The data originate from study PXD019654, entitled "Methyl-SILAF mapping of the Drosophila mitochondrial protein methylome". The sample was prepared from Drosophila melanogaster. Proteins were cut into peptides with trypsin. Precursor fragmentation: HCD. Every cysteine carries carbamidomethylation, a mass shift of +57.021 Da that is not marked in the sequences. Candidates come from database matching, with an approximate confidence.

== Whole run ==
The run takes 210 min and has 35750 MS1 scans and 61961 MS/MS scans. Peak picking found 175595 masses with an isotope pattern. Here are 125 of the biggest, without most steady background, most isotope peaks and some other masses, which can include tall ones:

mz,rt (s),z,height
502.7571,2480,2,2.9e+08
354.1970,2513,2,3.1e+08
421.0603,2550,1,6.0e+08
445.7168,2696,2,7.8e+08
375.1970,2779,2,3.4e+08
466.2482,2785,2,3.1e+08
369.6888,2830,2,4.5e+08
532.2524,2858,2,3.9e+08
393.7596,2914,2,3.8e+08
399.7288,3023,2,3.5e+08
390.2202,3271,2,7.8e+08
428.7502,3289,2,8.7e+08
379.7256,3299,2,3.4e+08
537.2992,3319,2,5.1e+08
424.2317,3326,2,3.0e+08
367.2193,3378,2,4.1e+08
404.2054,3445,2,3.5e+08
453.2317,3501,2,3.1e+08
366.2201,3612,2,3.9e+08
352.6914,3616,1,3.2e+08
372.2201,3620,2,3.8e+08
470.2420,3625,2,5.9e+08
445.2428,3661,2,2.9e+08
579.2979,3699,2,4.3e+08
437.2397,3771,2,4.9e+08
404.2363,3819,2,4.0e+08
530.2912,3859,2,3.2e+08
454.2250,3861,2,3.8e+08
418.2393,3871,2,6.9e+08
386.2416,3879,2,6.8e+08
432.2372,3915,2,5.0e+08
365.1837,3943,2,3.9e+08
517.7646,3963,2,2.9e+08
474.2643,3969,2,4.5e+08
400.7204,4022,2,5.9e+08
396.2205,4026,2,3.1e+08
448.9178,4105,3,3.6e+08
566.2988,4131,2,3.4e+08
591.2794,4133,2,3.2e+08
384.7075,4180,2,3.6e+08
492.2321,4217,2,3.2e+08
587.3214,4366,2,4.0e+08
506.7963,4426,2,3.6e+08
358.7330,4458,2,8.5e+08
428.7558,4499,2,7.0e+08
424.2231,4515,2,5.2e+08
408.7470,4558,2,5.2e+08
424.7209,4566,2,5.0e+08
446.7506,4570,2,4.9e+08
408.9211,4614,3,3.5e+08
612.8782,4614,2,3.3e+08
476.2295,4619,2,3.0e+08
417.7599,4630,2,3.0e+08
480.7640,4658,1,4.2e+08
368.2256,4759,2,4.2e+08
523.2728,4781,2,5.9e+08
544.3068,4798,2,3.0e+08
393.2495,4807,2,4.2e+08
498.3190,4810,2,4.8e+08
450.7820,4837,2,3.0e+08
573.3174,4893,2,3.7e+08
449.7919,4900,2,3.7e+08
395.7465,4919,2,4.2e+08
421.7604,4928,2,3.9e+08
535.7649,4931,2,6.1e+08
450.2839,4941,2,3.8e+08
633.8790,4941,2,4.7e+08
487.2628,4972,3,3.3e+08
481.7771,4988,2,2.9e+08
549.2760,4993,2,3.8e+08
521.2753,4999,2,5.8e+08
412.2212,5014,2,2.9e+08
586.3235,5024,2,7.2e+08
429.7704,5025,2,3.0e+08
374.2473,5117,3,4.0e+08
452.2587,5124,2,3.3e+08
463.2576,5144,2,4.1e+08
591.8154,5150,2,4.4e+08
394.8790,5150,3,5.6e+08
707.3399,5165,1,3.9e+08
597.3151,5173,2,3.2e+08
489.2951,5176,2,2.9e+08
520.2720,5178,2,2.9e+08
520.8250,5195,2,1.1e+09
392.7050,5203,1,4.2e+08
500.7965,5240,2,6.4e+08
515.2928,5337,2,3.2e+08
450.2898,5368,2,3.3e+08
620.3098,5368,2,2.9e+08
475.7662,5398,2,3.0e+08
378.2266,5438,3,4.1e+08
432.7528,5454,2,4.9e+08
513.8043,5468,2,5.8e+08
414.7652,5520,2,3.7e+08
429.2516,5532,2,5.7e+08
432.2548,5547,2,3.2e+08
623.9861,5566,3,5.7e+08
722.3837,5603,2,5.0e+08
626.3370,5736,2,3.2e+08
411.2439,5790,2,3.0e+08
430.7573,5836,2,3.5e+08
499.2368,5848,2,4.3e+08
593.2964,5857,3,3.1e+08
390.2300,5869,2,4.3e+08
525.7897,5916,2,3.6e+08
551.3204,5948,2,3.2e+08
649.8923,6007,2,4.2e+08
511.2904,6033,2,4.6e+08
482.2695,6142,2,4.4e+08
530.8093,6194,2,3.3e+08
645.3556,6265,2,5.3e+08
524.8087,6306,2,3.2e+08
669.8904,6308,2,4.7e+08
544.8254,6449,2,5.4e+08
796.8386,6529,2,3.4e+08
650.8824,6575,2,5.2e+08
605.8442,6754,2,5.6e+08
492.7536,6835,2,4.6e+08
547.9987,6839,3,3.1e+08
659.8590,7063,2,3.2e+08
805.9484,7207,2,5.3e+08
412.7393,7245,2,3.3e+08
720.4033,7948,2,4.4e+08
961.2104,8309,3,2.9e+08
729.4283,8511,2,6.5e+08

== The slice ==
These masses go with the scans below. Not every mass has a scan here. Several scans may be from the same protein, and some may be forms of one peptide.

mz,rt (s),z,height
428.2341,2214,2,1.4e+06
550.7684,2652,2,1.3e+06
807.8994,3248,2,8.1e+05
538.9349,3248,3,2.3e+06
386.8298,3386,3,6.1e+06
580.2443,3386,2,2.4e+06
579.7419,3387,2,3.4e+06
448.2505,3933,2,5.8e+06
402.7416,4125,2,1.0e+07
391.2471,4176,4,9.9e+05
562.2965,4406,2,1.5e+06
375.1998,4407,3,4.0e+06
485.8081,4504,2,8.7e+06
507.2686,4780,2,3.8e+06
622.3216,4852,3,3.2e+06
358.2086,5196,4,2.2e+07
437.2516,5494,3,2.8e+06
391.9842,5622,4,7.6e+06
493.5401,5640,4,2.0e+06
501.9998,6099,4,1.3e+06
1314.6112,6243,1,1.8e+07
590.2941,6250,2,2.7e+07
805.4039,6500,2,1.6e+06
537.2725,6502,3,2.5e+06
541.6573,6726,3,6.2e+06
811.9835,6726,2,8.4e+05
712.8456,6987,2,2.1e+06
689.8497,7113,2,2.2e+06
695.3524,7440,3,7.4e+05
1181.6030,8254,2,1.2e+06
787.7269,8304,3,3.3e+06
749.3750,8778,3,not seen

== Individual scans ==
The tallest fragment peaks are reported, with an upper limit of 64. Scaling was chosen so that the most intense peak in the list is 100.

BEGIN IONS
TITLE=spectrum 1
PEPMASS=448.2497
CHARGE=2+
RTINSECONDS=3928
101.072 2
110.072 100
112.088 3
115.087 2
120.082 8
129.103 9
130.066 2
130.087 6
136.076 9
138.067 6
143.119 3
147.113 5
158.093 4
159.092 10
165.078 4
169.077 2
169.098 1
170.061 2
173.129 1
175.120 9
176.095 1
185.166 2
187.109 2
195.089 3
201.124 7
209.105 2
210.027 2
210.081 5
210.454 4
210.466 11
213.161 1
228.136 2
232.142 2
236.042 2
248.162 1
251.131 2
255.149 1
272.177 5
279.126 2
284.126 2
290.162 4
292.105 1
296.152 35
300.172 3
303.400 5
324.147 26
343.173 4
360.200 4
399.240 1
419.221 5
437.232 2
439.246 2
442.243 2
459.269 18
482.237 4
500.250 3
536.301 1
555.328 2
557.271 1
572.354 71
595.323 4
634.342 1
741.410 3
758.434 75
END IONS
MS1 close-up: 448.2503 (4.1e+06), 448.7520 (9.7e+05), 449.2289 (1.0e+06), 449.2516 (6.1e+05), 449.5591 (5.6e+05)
Proposed peptide: HWLVQGR, high
Fragment assignments: 101.072 immonium Q | 110.072 immonium H | 112.088 immonium R-NH3 | 158.093 y1-NH3 | 159.092 immonium W | 175.120 y1 | 185.166 internal LV-CO | 213.161 internal LV | 228.136 internal VQ | 232.142 y2 | 272.177 internal WL-CO | 296.152 a2 | 300.172 internal WL | 324.147 b2 | 343.173 y3-NH3 | 360.200 y3 | 399.240 internal WLV | 419.221 b3-H2O | 437.232 b3 | 439.246 parent-H2O 2+ | 442.243 y4-NH3 | 459.269 y4 | 536.301 b4 | 555.328 y5-NH3 | 572.354 y5 | 741.410 y6-NH3 | 758.434 y6

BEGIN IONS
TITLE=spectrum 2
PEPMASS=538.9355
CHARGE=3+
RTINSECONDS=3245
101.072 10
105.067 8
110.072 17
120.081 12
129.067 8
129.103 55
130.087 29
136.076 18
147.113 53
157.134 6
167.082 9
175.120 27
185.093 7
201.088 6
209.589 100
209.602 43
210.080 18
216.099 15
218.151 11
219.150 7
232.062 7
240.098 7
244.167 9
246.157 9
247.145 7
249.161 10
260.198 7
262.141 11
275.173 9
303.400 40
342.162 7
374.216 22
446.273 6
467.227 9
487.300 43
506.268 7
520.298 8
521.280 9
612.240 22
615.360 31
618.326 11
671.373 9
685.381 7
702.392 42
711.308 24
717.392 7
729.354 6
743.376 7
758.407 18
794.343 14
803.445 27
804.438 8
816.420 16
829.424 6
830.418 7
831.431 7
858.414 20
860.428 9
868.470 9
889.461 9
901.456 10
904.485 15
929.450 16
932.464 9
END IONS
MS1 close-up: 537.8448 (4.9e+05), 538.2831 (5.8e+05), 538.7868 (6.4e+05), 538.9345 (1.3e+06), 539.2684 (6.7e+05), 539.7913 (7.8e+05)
Proposed peptide: NSHGSEVTTSQLQAR, high
Fragment assignments: 101.072 immonium Q | 110.072 immonium H | 175.120 y1 | 246.157 y2 | 374.216 y3 | 487.300 y4 | 612.240 b6 | 615.360 y5 | 702.392 y6 | 711.308 b7 | 794.343 b8-H2O | 803.445 y7 | 904.485 y8

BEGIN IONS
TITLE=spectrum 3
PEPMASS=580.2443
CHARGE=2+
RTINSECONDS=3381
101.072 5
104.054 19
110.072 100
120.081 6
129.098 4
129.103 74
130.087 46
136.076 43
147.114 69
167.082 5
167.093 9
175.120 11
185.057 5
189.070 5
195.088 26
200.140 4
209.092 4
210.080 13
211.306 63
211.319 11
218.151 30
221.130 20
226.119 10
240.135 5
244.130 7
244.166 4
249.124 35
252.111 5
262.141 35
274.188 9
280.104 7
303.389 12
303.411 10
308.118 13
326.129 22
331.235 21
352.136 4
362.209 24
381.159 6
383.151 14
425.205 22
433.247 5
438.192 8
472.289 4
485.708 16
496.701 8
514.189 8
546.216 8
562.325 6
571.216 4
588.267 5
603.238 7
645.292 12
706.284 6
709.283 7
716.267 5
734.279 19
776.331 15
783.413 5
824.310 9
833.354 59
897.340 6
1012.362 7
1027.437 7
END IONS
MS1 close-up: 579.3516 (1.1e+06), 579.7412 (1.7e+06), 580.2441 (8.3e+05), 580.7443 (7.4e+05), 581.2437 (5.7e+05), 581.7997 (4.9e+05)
Proposed peptide: MGHGMGYYDK picked at isotope +1, high
Fragment assignments: 104.054 immonium M | 110.072 immonium H | 129.103 y1-H2O | 130.087 y1-NH3 | 136.076 immonium Y | 147.114 y1 | 167.093 internal GH-CO | 189.070 b2 | 195.088 internal GH | 244.130 y2-H2O | 252.111 internal GHG | 262.141 y2 | 308.118 b3-H2O | 326.129 b3 | 352.136 internal MGY | 383.151 b4 | 425.205 y3 | 485.708 y8 2+ | 514.189 b5 | 571.216 b6 | 588.267 y4 | 645.292 y5 | 706.284 a7 | 716.267 b7-H2O | 734.279 b7 | 776.331 y6 | 833.354 y7 | 897.340 b8 | 1012.362 b9 | 1027.437 y9

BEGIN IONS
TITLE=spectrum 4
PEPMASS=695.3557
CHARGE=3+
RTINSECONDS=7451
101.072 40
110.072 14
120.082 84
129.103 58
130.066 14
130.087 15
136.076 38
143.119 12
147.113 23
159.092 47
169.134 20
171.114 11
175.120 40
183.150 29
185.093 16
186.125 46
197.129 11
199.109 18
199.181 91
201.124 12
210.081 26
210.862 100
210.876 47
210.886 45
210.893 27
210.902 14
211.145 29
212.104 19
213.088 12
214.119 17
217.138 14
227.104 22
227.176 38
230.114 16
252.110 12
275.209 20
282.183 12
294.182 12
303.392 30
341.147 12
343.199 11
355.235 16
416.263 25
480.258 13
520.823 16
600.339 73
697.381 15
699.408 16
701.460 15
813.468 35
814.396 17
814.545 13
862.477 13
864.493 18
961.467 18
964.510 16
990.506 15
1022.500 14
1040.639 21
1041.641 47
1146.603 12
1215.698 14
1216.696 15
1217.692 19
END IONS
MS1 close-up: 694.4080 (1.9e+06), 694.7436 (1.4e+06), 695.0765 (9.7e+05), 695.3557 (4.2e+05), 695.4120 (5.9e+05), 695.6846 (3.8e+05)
Proposed peptide: KENVDDIFVCYVPENLK picked at isotope +2, fairly high
Fragment assignments: 120.082 immonium F | 129.103 y1-H2O | 130.087 y1-NH3 | 136.076 immonium Y | 147.113 y1 | 600.339 y5 | 699.408 y6 | 814.396 b7 | 862.477 y7 | 961.467 b8 | 1022.500 y8

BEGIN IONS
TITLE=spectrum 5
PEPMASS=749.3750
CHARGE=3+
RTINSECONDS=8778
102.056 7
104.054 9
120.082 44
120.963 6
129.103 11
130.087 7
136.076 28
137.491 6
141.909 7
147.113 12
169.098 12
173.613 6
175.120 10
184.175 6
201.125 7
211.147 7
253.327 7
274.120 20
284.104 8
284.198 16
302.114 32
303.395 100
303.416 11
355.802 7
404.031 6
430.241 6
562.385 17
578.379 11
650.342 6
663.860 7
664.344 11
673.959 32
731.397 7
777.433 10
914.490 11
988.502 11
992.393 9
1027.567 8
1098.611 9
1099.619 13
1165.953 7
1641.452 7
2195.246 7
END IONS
Proposed peptide: DWMAMDLGNIALHIFSPSAR picked at isotope +1, fairly high
Fragment assignments: 104.054 immonium M | 120.082 immonium F | 175.120 y1 | 274.120 a2 | 284.104 b2-H2O | 302.114 b2 | 430.241 y4 | 664.344 y6 | 777.433 y7 | 914.490 y8 | 1027.567 y9 | 1098.611 y10 | 1099.619 y10 M+1

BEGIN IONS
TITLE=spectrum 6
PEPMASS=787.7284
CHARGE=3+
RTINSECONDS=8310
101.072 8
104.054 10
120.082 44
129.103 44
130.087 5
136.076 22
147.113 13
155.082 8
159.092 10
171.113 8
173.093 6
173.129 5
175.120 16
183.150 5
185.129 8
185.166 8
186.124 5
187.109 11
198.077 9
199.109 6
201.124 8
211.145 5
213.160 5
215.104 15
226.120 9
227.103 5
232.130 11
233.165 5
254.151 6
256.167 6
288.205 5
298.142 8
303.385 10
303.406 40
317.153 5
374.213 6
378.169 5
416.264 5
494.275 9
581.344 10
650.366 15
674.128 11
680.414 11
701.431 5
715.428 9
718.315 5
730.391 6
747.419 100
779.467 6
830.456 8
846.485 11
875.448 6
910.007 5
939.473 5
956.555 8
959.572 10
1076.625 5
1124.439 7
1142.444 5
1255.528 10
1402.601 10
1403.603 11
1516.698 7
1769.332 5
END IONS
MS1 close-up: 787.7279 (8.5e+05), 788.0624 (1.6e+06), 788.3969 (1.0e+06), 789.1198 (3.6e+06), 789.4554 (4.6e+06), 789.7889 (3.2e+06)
Proposed peptide: EDAMTN[+0.9840]GHGIDLFIVPGVAFTR, medium
Fragment assignments: 104.054 immonium M | 120.082 immonium F | 175.120 y1 | 254.151 internal VPG | 374.213 y7 2+ | 494.275 y4 | 650.366 y6 | 730.391 y7-NH3 | 747.419 y7 | 846.485 y8 | 959.572 y9 | 1124.439 b11-H2O | 1142.444 b11 | 1255.528 b12 | 1402.601 b13 | 1403.603 b13 M+1

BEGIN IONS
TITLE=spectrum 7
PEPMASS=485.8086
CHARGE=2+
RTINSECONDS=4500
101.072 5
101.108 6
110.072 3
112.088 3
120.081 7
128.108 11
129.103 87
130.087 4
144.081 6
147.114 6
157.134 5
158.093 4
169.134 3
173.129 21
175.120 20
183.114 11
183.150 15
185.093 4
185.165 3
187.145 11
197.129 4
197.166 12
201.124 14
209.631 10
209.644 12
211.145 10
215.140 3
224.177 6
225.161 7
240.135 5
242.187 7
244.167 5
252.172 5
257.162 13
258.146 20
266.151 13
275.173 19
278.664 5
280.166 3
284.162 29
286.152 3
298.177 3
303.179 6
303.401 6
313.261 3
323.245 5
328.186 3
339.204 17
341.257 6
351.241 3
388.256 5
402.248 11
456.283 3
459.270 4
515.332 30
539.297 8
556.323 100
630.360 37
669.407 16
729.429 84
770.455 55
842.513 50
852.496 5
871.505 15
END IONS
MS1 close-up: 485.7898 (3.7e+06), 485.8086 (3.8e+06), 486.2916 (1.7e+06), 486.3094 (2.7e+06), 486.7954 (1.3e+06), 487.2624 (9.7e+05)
Proposed peptide: KLVDIVGAR, high
Fragment assignments: 101.108 a1 | 112.088 immonium R-NH3 | 158.093 y1-NH3 | 175.120 y1 | 224.177 b2-H2O | 225.161 b2-NH3 | 242.187 b2 | 286.152 y3-NH3 | 303.179 y3 | 313.261 a3 | 323.245 b3-H2O | 328.186 internal LVD | 341.257 b3 | 402.248 y4 | 456.283 b4 | 515.332 y5 | 630.360 y6 | 729.429 y7 | 842.513 y8
Probably co-isolated: VTTLPNGLR, charge 2, m/z 485.79; its peaks: 201.124 b2 | 459.270 y4 | 556.323 y5 | 669.407 y6 | 770.455 y7 | 871.505 y8

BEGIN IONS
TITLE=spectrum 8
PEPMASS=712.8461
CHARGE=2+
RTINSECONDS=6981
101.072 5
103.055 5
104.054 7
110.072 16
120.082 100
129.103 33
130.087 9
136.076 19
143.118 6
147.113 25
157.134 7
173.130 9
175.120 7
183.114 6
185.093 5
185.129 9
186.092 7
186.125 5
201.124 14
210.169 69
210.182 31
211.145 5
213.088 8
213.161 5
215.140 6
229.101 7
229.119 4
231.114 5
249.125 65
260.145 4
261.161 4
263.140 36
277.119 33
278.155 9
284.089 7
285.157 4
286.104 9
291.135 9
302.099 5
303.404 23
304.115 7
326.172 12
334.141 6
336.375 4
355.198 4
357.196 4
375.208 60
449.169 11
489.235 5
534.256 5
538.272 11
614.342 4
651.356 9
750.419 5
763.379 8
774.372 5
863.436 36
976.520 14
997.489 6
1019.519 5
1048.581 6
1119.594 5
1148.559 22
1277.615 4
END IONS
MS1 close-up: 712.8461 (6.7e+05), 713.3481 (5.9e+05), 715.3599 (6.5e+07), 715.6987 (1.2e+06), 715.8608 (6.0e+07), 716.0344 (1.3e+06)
Proposed peptide: FEGDLPDLYPMK, high
Fragment assignments: 104.054 immonium M | 120.082 immonium F | 129.103 y1-H2O | 130.087 y1-NH3 | 136.076 immonium Y | 147.113 y1 | 185.093 internal PD-CO | 201.124 internal DL-CO | 211.145 internal LP | 213.088 internal PD | 229.101 internal PM | 229.119 internal DL | 249.125 a2 | 260.145 y2-H2O | 277.119 b2 | 278.155 y2 | 284.089 internal EGD-H2O | 302.099 internal EGD | 326.172 internal DLP | 334.141 b3 | 357.196 y3-H2O | 375.208 y3 | 449.169 b4 | 489.235 internal PDLY | 538.272 y4 | 651.356 y5 | 863.436 y7 | 976.520 y8 | 1277.615 y11

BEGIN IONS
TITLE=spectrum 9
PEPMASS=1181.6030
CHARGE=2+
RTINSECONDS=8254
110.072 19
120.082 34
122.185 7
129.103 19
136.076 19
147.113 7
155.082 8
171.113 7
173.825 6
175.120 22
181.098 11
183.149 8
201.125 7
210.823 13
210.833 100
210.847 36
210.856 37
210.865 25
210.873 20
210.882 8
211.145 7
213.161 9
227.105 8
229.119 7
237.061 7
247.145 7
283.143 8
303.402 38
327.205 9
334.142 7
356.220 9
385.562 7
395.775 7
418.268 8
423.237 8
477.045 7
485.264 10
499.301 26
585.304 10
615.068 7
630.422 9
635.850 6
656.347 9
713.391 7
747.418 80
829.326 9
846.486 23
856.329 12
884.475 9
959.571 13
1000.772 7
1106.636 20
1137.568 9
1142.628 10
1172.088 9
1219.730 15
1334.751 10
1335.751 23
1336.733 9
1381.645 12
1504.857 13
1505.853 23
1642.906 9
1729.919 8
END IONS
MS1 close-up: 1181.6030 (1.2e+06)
Proposed peptide: EDAMTNGHGIDLFIVPGVAFTR picked at isotope +2, fairly high
Fragment assignments: 110.072 immonium H | 120.082 immonium F | 175.120 y1 | 423.237 y3 | 747.418 y7 | 846.486 y8 | 856.329 b8 | 959.571 y9 | 1106.636 y10 | 1172.088 parent-NH3 2+ | 1219.730 y11 | 1334.751 y12 | 1335.751 y12 M+1 | 1504.857 y14 | 1505.853 y14 M+1

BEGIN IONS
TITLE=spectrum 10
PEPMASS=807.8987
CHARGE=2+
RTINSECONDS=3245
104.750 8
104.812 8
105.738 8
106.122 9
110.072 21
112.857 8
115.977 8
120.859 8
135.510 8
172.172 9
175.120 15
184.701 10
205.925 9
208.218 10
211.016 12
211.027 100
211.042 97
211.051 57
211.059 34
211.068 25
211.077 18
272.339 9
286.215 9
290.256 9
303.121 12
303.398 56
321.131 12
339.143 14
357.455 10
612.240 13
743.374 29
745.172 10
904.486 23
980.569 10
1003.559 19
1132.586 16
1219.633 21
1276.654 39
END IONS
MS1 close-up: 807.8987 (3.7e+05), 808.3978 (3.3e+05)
The same neutral mass as scan 2, at another charge and at about the same time. Shared peaks include that scan's b6, y1 and y8.
Proposed peptide: NSHGSEVTTSQLQAR, fairly high
Fragment assignments: 110.072 immonium H | 175.120 y1 | 321.131 b3-H2O | 339.143 b3 | 612.240 b6 | 904.486 y8 | 1003.559 y9 | 1219.633 y11 | 1276.654 y12

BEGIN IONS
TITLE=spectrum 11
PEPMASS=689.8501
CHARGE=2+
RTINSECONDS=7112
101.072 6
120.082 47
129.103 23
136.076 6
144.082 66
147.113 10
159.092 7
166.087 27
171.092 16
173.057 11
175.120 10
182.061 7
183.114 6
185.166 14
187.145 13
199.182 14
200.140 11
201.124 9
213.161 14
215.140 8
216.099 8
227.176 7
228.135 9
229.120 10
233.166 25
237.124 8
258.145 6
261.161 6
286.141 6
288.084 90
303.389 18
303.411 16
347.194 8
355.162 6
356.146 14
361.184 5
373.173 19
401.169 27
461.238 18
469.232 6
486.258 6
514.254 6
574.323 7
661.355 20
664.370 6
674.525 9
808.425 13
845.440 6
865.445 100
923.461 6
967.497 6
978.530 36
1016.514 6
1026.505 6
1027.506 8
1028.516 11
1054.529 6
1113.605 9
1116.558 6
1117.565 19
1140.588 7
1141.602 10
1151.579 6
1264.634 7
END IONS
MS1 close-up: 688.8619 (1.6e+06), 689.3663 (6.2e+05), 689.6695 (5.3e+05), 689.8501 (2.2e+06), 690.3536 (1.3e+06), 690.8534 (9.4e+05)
Proposed peptide: DGDLLGFSINAEK, high
Fragment assignments: 120.082 immonium F | 129.103 y1-H2O | 147.113 y1 | 173.057 b2 | 183.114 internal SI-H2O | 199.182 internal LL-CO | 200.140 internal IN-CO | 201.124 internal SI | 227.176 internal LL | 228.135 internal IN | 229.120 internal DL | 258.145 y2-H2O | 286.141 internal GDL | 288.084 b3 | 347.194 y3 | 373.173 a4 | 401.169 b4 | 461.238 y4 | 486.258 a5 | 514.254 b5 | 574.323 y5 | 661.355 y6 | 808.425 y7 | 865.445 y8 | 978.530 y9

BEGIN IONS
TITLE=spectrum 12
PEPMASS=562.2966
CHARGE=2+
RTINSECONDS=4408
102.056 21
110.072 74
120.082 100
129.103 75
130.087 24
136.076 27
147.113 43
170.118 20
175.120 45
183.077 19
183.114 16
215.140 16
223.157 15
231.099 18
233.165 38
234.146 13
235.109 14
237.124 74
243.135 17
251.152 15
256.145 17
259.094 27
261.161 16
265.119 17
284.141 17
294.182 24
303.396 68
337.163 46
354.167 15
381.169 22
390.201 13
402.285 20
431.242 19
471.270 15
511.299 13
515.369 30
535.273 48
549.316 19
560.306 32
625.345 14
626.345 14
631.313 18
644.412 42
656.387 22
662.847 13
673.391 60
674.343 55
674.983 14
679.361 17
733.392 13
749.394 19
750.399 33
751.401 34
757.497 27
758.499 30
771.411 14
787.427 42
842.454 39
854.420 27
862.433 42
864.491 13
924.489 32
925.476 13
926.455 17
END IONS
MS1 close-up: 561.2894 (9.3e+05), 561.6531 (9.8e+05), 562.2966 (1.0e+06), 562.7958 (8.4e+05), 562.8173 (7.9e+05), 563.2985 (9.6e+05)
Proposed peptide: AQHIGWHFK, high
Fragment assignments: 110.072 immonium H | 120.082 immonium F | 129.103 y1-H2O | 130.087 y1-NH3 | 147.113 y1 | 183.077 b2-NH3 | 294.182 y2 | 337.163 b3 | 381.169 internal GWH | 431.242 y3 | 674.343 y5 | 787.427 y6 | 924.489 y7

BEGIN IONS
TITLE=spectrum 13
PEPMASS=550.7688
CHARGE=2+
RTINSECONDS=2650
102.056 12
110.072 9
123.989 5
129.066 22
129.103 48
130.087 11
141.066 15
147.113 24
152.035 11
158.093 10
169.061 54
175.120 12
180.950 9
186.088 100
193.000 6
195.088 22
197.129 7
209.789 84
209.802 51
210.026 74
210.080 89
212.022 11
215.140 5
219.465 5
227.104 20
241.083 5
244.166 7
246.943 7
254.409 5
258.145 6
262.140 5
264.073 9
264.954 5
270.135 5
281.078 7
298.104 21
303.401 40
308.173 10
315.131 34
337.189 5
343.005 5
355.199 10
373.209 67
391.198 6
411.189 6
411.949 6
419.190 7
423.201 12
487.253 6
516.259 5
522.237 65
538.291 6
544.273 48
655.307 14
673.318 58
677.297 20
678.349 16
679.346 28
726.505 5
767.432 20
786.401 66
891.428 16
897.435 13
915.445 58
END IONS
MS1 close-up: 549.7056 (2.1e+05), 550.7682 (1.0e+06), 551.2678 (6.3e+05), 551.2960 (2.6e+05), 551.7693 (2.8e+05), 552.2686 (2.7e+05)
Proposed peptide: GQEIEGNPEK, high
Fragment assignments: 102.056 immonium E | 129.103 y1-H2O | 130.087 y1-NH3 | 147.113 y1 | 158.093 a2 | 169.061 b2-NH3 | 186.088 b2 | 227.104 internal PE | 258.145 y2-H2O | 298.104 b3-NH3 | 315.131 b3 | 355.199 y3-H2O | 373.209 y3 | 411.189 b4-NH3 | 487.253 y4 | 544.273 y5 | 655.307 y6-H2O | 673.318 y6 | 786.401 y7 | 897.435 y8-H2O | 915.445 y8

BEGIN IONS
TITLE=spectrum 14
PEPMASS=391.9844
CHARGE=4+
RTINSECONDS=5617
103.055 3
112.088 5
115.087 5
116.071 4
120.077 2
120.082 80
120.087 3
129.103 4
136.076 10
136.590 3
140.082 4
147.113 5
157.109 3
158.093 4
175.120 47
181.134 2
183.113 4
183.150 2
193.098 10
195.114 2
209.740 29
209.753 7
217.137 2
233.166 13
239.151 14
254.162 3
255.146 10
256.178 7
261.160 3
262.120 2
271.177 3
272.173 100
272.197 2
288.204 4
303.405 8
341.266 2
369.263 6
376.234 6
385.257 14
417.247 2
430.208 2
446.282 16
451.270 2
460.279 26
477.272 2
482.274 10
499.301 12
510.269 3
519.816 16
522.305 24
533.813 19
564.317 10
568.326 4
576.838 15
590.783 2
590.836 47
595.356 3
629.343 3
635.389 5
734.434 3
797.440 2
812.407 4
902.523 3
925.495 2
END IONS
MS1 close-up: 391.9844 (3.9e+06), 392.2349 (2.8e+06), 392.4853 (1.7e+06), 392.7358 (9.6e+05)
Proposed peptide: VRLPERPAFNLPR, high
Fragment assignments: 112.088 immonium R-NH3 | 120.082 immonium F | 136.590 y2 2+ | 157.109 y1-H2O | 158.093 y1-NH3 | 175.120 y1 | 239.151 b2-NH3 | 254.162 y2-H2O | 255.146 y2-NH3 | 256.178 b2 | 262.120 internal FN | 272.173 y2 | 341.266 a3 | 369.263 b3 | 376.234 b6 2+ | 385.257 y3 | 430.208 internal PAFN | 451.270 b8-H2O 2+ | 460.279 b8 2+ | 477.272 y8-NH3 2+ | 482.274 y4-NH3 | 499.301 y4 | 522.305 parent 3+ | 533.813 b9 2+ | 590.836 b10 2+ | 595.356 b5 | 629.343 y5-NH3 | 734.434 b6-NH3 | 797.440 y7-NH3 | 902.523 b8-NH3

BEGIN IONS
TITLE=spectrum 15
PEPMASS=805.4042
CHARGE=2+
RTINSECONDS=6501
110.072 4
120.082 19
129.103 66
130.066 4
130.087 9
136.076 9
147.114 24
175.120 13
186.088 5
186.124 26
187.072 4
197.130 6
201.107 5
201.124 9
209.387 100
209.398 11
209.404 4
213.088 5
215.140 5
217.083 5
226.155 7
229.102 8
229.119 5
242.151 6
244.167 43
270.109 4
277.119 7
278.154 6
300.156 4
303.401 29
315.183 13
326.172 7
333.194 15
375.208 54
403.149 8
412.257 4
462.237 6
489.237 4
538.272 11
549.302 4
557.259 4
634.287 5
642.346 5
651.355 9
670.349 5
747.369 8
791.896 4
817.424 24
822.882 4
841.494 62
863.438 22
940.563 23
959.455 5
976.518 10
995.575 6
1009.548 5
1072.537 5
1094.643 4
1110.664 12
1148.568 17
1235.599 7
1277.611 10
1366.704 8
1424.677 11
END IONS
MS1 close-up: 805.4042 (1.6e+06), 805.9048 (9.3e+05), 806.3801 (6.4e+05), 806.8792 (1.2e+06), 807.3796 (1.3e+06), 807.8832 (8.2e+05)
Relative to scan 8, this peptide measures about 185.12 Da heavier. Recurring here: scan 8's y1, y2, y3, y4, y5, y7, y8 and y11. Shifted by that mass: that scan's b2 to 462.237 (b4 here), b4 to 634.287 (b6 here).
Proposed peptide: GKFEGDLPDLYPMK, high
Fragment assignments: 120.082 immonium F | 129.103 y1-H2O | 130.087 y1-NH3 | 136.076 immonium Y | 147.114 y1 | 186.124 b2 | 278.154 y2 | 315.183 b3-H2O | 326.172 internal DLP | 333.194 b3 | 375.208 y3 | 462.237 b4 | 489.237 internal PDLY | 538.272 y4 | 634.287 b6 | 651.355 y5 | 747.369 b7 | 863.438 y7 | 959.455 b9 | 976.518 y8 | 1072.537 b10 | 1148.568 y10 | 1235.599 b11 | 1277.611 y11 | 1424.677 y12

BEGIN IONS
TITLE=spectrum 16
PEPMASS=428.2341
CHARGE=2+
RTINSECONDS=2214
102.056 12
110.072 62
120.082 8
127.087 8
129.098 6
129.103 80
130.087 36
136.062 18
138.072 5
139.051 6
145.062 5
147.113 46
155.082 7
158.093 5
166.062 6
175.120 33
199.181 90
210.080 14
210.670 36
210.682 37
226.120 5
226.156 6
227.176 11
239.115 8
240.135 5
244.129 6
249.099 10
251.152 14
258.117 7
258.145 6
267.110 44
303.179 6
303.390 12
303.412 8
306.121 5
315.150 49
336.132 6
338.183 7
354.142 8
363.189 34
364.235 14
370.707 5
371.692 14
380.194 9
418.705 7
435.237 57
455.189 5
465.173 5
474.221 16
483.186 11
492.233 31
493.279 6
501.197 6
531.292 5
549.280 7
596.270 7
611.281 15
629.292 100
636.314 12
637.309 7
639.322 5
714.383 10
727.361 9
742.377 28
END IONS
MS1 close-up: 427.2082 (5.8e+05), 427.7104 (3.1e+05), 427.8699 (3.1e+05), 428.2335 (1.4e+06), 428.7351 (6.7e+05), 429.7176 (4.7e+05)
Proposed peptide: LLHESEK, medium
Fragment assignments: 102.056 immonium E | 110.072 immonium H | 129.103 y1-H2O | 130.087 y1-NH3 | 147.113 y1 | 199.181 a2 | 227.176 b2 | 239.115 internal HE-CO | 249.099 internal HE-H2O | 251.152 internal LH | 258.145 y2-H2O | 267.110 internal HE | 315.150 y5 2+ | 336.132 internal HES-H2O | 354.142 internal HES | 363.189 y3 | 364.235 b3 | 371.692 y6 2+ | 380.194 internal LHE | 474.221 y4-H2O | 483.186 internal HESE | 492.233 y4 | 493.279 b4 | 611.281 y5-H2O | 629.292 y5 | 742.377 y6

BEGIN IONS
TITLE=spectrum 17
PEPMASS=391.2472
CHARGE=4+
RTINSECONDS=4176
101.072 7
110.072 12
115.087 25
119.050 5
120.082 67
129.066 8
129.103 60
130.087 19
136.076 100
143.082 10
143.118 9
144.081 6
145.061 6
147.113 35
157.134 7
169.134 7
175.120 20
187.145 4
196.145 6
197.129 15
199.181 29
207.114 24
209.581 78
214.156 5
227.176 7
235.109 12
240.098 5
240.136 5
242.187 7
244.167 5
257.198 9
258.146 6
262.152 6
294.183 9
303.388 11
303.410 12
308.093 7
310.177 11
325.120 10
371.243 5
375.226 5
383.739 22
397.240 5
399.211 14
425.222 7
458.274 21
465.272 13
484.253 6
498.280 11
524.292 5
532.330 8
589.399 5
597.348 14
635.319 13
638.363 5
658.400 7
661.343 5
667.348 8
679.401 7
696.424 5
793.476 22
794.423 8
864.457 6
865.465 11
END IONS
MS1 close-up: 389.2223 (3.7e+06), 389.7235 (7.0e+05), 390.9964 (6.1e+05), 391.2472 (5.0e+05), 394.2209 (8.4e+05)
Proposed peptide: DGLIIKKPVVVHSR picked at isotope +1, fairly high
Fragment assignments: 110.072 immonium H | 145.061 a2 | 175.120 y1 | 258.146 a3 | 262.152 y2 | 397.240 y7 2+ | 399.211 y3 | 498.280 y4 | 597.348 y5 | 696.424 y6 | 793.476 y7

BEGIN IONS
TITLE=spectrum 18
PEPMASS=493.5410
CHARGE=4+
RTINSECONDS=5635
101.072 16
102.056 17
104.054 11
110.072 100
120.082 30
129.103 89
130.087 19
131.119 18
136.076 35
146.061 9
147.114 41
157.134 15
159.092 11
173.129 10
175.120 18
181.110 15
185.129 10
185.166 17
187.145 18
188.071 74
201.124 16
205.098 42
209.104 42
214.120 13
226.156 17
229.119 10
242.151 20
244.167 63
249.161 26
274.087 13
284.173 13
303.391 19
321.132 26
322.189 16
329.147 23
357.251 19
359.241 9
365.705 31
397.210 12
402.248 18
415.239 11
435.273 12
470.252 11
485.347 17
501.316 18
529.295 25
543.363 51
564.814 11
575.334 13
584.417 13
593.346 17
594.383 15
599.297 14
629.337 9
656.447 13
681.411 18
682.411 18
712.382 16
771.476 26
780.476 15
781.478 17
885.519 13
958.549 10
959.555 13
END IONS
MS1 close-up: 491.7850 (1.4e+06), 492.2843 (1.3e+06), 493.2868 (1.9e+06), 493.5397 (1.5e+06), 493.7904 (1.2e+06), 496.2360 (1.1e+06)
Proposed peptide: HAILASHVLDAEQVKLPK picked at isotope +2, high
Fragment assignments: 101.072 immonium Q | 102.056 immonium E | 110.072 immonium H | 129.103 y1-H2O | 130.087 y1-NH3 | 147.114 y1 | 181.110 a2 | 209.104 b2 | 226.156 y2-H2O | 244.167 y2 | 322.189 b3 | 329.147 internal AEQ | 357.251 y3 | 365.705 b7 2+ | 415.239 b8 2+ | 435.273 b4 | 485.347 y4 | 529.295 b10 2+ | 564.814 b11 2+ | 575.334 b6-H2O | 584.417 y5 | 593.346 b6 | 629.337 b12 2+

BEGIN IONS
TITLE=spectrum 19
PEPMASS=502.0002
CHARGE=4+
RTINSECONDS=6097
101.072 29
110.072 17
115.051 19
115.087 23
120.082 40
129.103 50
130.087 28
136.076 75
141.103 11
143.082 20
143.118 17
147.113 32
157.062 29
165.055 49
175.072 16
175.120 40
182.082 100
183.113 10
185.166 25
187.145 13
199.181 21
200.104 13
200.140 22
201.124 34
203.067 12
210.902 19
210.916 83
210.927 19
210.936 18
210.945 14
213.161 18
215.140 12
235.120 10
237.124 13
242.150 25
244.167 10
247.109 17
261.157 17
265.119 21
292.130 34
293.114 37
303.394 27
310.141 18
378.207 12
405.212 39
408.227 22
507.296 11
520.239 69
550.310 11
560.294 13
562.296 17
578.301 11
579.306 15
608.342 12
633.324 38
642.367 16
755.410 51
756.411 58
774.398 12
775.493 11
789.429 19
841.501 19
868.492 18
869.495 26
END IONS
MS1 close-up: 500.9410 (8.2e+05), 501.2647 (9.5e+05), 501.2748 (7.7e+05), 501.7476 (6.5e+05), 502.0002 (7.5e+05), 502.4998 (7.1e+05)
Proposed peptide: SDITCSHPHTIFTVFNK picked at isotope +1, high
Fragment assignments: 110.072 immonium H | 120.082 immonium F | 129.103 y1-H2O | 130.087 y1-NH3 | 147.113 y1 | 175.072 a2 | 203.067 b2 | 261.157 y2 | 378.207 y6 2+ | 408.227 y3 | 507.296 y4 | 608.342 y5 | 755.410 y6 | 756.411 y6 M+1 | 868.492 y7 | 869.495 y7 M+1

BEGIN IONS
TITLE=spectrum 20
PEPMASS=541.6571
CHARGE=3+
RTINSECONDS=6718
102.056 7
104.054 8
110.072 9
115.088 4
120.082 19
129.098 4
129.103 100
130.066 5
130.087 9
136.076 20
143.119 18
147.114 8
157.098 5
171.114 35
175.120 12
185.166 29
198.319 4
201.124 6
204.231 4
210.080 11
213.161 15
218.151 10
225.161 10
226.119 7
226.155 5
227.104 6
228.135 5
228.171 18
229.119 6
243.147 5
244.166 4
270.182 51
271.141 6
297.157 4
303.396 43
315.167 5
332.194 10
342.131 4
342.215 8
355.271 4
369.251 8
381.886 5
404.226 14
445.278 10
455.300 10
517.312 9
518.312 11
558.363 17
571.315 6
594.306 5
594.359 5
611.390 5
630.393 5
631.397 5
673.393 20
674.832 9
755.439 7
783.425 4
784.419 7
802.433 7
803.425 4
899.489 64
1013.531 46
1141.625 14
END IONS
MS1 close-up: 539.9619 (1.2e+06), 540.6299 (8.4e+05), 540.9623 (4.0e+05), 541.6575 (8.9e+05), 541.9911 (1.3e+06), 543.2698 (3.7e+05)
Proposed peptide: LGVLVKNPEDLLNAK, high
Fragment assignments: 102.056 immonium E | 129.103 y1-H2O | 130.087 y1-NH3 | 143.119 a2 | 147.114 y1 | 157.098 internal GV | 171.114 b2 | 185.166 internal VL-CO | 201.124 y2-NH3 | 213.161 internal VL | 218.151 y2 | 227.104 internal PE | 228.135 internal LN | 228.171 internal VK | 229.119 internal DL | 243.147 internal KN | 270.182 b3 | 315.167 y3-NH3 | 332.194 y3 | 342.131 internal PED | 342.215 internal VKN | 369.251 internal GVLV | 445.278 y4 | 455.300 internal LVKN | 558.363 y5 | 571.315 y10 2+ | 673.393 y6 | 755.439 y14 2+ | 784.419 y7-H2O | 802.433 y7 | 899.489 y8 | 1013.531 y9 | 1141.625 y10

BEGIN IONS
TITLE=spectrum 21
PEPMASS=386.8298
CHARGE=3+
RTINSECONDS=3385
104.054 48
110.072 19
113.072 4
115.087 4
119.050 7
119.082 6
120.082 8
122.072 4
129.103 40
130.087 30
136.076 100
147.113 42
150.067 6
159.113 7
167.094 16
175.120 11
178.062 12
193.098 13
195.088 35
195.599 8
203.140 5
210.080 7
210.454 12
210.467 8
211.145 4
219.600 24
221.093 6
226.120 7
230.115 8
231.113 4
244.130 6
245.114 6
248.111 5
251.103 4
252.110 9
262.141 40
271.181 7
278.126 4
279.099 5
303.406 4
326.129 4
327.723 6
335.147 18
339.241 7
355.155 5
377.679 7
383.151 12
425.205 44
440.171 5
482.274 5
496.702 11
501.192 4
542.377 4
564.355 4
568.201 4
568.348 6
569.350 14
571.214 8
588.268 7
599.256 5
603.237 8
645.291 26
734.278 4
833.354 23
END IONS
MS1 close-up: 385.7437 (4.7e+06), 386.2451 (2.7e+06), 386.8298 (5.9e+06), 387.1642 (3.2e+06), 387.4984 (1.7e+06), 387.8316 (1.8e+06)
Proposed peptide: MGHGMGYYDK, high
Fragment assignments: 104.054 immonium M | 110.072 immonium H | 129.103 y1-H2O | 130.087 y1-NH3 | 136.076 immonium Y | 147.113 y1 | 167.094 internal GH-CO | 193.098 internal GY-CO | 195.088 internal GH | 221.093 internal GY | 244.130 y2-H2O | 245.114 y2-NH3 | 251.103 internal YD-CO | 252.110 internal GHG | 262.141 y2 | 279.099 internal YD | 326.129 b3 | 355.155 a4 | 383.151 b4 | 425.205 y3 | 440.171 b8-H2O 2+ | 571.214 b6 | 588.268 y4 | 645.291 y5 | 734.278 b7 | 833.354 y7

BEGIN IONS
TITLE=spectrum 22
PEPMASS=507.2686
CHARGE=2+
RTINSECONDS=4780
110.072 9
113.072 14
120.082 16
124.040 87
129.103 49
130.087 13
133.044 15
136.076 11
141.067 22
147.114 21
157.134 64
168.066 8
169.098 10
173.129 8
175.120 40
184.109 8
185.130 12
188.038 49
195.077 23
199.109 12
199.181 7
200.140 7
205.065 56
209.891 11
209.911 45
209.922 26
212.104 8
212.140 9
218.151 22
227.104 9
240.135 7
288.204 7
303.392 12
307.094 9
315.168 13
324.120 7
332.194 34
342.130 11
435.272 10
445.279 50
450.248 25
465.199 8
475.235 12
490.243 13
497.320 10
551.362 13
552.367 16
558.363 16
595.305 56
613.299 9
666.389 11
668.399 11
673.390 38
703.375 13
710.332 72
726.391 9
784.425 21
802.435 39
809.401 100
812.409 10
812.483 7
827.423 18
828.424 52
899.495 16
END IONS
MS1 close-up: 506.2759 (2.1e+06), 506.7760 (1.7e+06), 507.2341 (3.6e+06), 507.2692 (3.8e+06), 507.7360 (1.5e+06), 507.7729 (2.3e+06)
Compared with scan 20, this peptide measures about 609.43 Da lighter. Shared peaks include that scan's y1, y2, y3, y4, y5, y6, y7 and y8.
Proposed peptide: NPEDLLNAK, high
Fragment assignments: 129.103 y1-H2O | 130.087 y1-NH3 | 147.114 y1 | 184.109 a2 | 195.077 b2-NH3 | 200.140 y2-H2O | 212.104 b2 | 218.151 y2 | 315.168 y3-NH3 | 324.120 b3-NH3 | 332.194 y3 | 342.130 internal PED | 445.279 y4 | 450.248 y8 2+ | 558.363 y5 | 673.390 y6 | 784.425 y7-H2O | 802.435 y7 | 899.495 y8

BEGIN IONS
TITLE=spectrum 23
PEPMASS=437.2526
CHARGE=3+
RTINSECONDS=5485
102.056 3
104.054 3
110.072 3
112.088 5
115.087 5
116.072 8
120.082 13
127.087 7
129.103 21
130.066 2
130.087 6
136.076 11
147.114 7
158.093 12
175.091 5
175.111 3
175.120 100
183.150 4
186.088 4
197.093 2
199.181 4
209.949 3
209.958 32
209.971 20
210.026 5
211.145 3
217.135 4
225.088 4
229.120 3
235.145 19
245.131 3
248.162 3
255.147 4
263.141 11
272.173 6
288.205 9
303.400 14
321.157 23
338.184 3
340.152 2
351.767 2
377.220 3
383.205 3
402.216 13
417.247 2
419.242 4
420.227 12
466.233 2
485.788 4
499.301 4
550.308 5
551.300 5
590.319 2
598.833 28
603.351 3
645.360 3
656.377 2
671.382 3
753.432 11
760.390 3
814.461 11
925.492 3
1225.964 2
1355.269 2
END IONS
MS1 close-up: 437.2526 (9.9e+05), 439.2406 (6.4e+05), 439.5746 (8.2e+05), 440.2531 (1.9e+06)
Compared with scan 14, the neutral mass is about 255.17 Da lighter. Shared peaks include that scan's y1, y2 and y4.
Proposed peptide: LPERPAFNLPR, high
Fragment assignments: 102.056 immonium E | 112.088 immonium R-NH3 | 120.082 immonium F | 158.093 y1-NH3 | 175.120 y1 | 183.150 a2 | 211.145 b2 | 255.147 y2-NH3 | 272.173 y2 | 383.205 internal PER | 485.788 y8 2+ | 499.301 y4 | 550.308 y9 2+ | 551.300 internal PERPA | 590.319 y10-NH3 2+ | 598.833 y10 2+ | 814.461 y7 | 925.492 b8

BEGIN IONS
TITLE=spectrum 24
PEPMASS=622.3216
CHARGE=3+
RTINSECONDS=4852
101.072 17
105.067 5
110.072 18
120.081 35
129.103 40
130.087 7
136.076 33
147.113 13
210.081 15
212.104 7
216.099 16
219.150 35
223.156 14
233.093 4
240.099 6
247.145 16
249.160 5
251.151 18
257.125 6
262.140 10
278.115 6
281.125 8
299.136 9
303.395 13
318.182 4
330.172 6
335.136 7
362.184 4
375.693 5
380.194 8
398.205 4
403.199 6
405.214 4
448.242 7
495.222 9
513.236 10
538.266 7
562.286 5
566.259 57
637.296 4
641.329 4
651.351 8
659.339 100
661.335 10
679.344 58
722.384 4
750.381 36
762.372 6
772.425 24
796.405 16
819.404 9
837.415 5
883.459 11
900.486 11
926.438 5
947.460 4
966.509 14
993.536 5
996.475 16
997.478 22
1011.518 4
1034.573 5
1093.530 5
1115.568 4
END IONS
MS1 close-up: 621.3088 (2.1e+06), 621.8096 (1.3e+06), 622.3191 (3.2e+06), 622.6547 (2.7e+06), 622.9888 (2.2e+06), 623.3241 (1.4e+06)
Proposed peptide: HIEDAIASQQLPNSVDK, high
Fragment assignments: 101.072 immonium Q | 110.072 immonium H | 129.103 y1-H2O | 130.087 y1-NH3 | 147.113 y1 | 212.104 internal PN | 216.099 internal SQ | 223.156 a2 | 251.151 b2 | 257.125 internal QQ | 262.140 y2 | 281.125 internal PNS-H2O | 299.136 internal PNS | 330.172 y6 2+ | 362.184 b3-H2O | 375.693 b7 2+ | 380.194 b3 | 398.205 internal PNSV | 448.242 y4 | 495.222 b4 | 513.236 internal PNSVD | 538.266 b10-H2O 2+ | 562.286 y5 | 566.259 b5 | 641.329 y6-H2O | 651.351 a6 | 659.339 y6 | 661.335 b6-H2O | 679.344 b6 | 722.384 a7 | 750.381 b7 | 772.425 y7 | 819.404 b8-H2O | 837.415 b8 | 883.459 y8-NH3 | 900.486 y8 | 947.460 b9-H2O | 1011.518 y9-NH3 | 1093.530 b10 | 1115.568 y10

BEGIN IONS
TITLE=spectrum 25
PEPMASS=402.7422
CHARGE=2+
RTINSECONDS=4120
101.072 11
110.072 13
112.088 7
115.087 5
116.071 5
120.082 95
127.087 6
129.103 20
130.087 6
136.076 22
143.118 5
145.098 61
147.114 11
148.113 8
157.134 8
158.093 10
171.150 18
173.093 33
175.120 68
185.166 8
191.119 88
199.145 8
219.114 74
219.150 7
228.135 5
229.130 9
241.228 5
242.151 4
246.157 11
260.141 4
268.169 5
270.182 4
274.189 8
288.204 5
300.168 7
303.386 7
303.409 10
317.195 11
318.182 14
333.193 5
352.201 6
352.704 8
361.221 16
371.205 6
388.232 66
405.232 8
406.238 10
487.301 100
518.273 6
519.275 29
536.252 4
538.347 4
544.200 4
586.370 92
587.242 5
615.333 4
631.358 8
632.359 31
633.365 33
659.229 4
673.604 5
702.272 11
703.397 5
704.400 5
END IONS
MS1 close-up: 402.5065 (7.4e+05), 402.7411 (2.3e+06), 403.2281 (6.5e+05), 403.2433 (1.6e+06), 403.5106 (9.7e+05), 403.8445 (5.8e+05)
Proposed peptide: AFVVAAAR, high
Fragment assignments: 112.088 immonium R-NH3 | 120.082 immonium F | 158.093 y1-NH3 | 171.150 internal VV-CO | 175.120 y1 | 191.119 a2 | 199.145 internal VV | 219.114 b2 | 229.130 y2-NH3 | 242.151 internal VAA | 246.157 y2 | 270.182 internal VVA | 300.168 b3-H2O | 317.195 y3 | 318.182 b3 | 371.205 y4-NH3 | 388.232 y4 | 487.301 y5 | 586.370 y6

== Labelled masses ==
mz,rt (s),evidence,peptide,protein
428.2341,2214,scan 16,LLHESEK (uncertain),"mRpL37, if the peptide is right"
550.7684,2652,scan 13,GQEIEGNPEK,Mitochondrial assembly of ribosomal large subunit protein 1 (Q9U3Y9)
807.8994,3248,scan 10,NSHGSEVTTSQLQAR,mRpL37
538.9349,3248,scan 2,NSHGSEVTTSQLQAR,mRpL37
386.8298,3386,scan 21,MGHGMGYYDK,5-formyltetrahydrofolate cyclo-ligase (H9XQB1)
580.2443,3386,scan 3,MGHGMGYYDK picked at isotope +1,5-formyltetrahydrofolate cyclo-ligase (H9XQB1)
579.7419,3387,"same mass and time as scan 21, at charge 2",MGHGMGYYDK,5-formyltetrahydrofolate cyclo-ligase (H9XQB1)
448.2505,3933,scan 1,HWLVQGR,mRpL37
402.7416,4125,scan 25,AFVVAAAR,mRpL37
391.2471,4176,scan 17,DGLIIKKPVVVHSR picked at isotope +1,RpL19
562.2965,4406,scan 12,AQHIGWHFK,mRpL37
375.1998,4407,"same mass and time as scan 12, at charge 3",AQHIGWHFK,mRpL37
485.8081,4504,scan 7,KLVDIVGAR,mRpL37
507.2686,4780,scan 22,NPEDLLNAK,mRpL37
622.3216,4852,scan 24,HIEDAIASQQLPNSVDK,mRpL37
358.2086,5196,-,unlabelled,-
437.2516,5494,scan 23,LPERPAFNLPR,mRpL37
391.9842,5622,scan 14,VRLPERPAFNLPR,mRpL37
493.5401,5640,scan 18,HAILASHVLDAEQVKLPK picked at isotope +2,mRpL37
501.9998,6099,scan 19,SDITCSHPHTIFTVFNK picked at isotope +1,mRpL37
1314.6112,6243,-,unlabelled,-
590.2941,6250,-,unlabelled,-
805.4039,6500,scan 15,GKFEGDLPDLYPMK,mRpL37
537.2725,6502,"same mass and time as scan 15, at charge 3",GKFEGDLPDLYPMK,mRpL37
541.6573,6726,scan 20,LGVLVKNPEDLLNAK,mRpL37
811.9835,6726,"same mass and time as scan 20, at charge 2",LGVLVKNPEDLLNAK,mRpL37
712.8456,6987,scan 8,FEGDLPDLYPMK,mRpL37
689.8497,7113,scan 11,DGDLLGFSINAEK,mRpL37
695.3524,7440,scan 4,KENVDDIFVCYVPENLK picked at isotope +2,Mitochondrial assembly of ribosomal large subunit protein 1 (Q9U3Y9)
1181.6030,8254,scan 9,EDAMTNGHGIDLFIVPGVAFTR picked at isotope +2,5-formyltetrahydrofolate cyclo-ligase (H9XQB1)
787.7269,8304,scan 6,EDAMTN[+0.9840]GHGIDLFIVPGVAFTR (uncertain),"5-formyltetrahydrofolate cyclo-ligase (H9XQB1), if the peptide is right"
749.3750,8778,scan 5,DWMAMDLGNIALHIFSPSAR picked at isotope +1,Mitochondrial assembly of ribosomal large subunit protein 1 (Q9U3Y9)

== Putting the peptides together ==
- Scans 1, 2, 7, 8, 10, 11, 12, 14, 15, 18, 19, 20, 22, 23, 24 and 25: 15 peptides of Large ribosomal subunit protein mL37 (mRpL37, Q9VGW9). These scans cover residues 9-17, 19-25, 40-54, 58-66, 115-131, 135-165, 213-225, 238-251, 272-288, 293-307 and 312-319 of its 408 residues. Scan 16 may belong here too.
- Scans 3, 9 and 21: 2 peptides of 5-formyltetrahydrofolate cyclo-ligase (CG34424-RA, H9XQB1). These scans cover residues 138-159 and 164-173 of its 220 residues. Scan 6 may belong here too.
- Scans 4, 5 and 13: 3 peptides of Mitochondrial assembly of ribosomal large subunit protein 1 (312, Q9U3Y9). These scans cover residues 36-45, 113-129 and 176-195 of its 241 residues.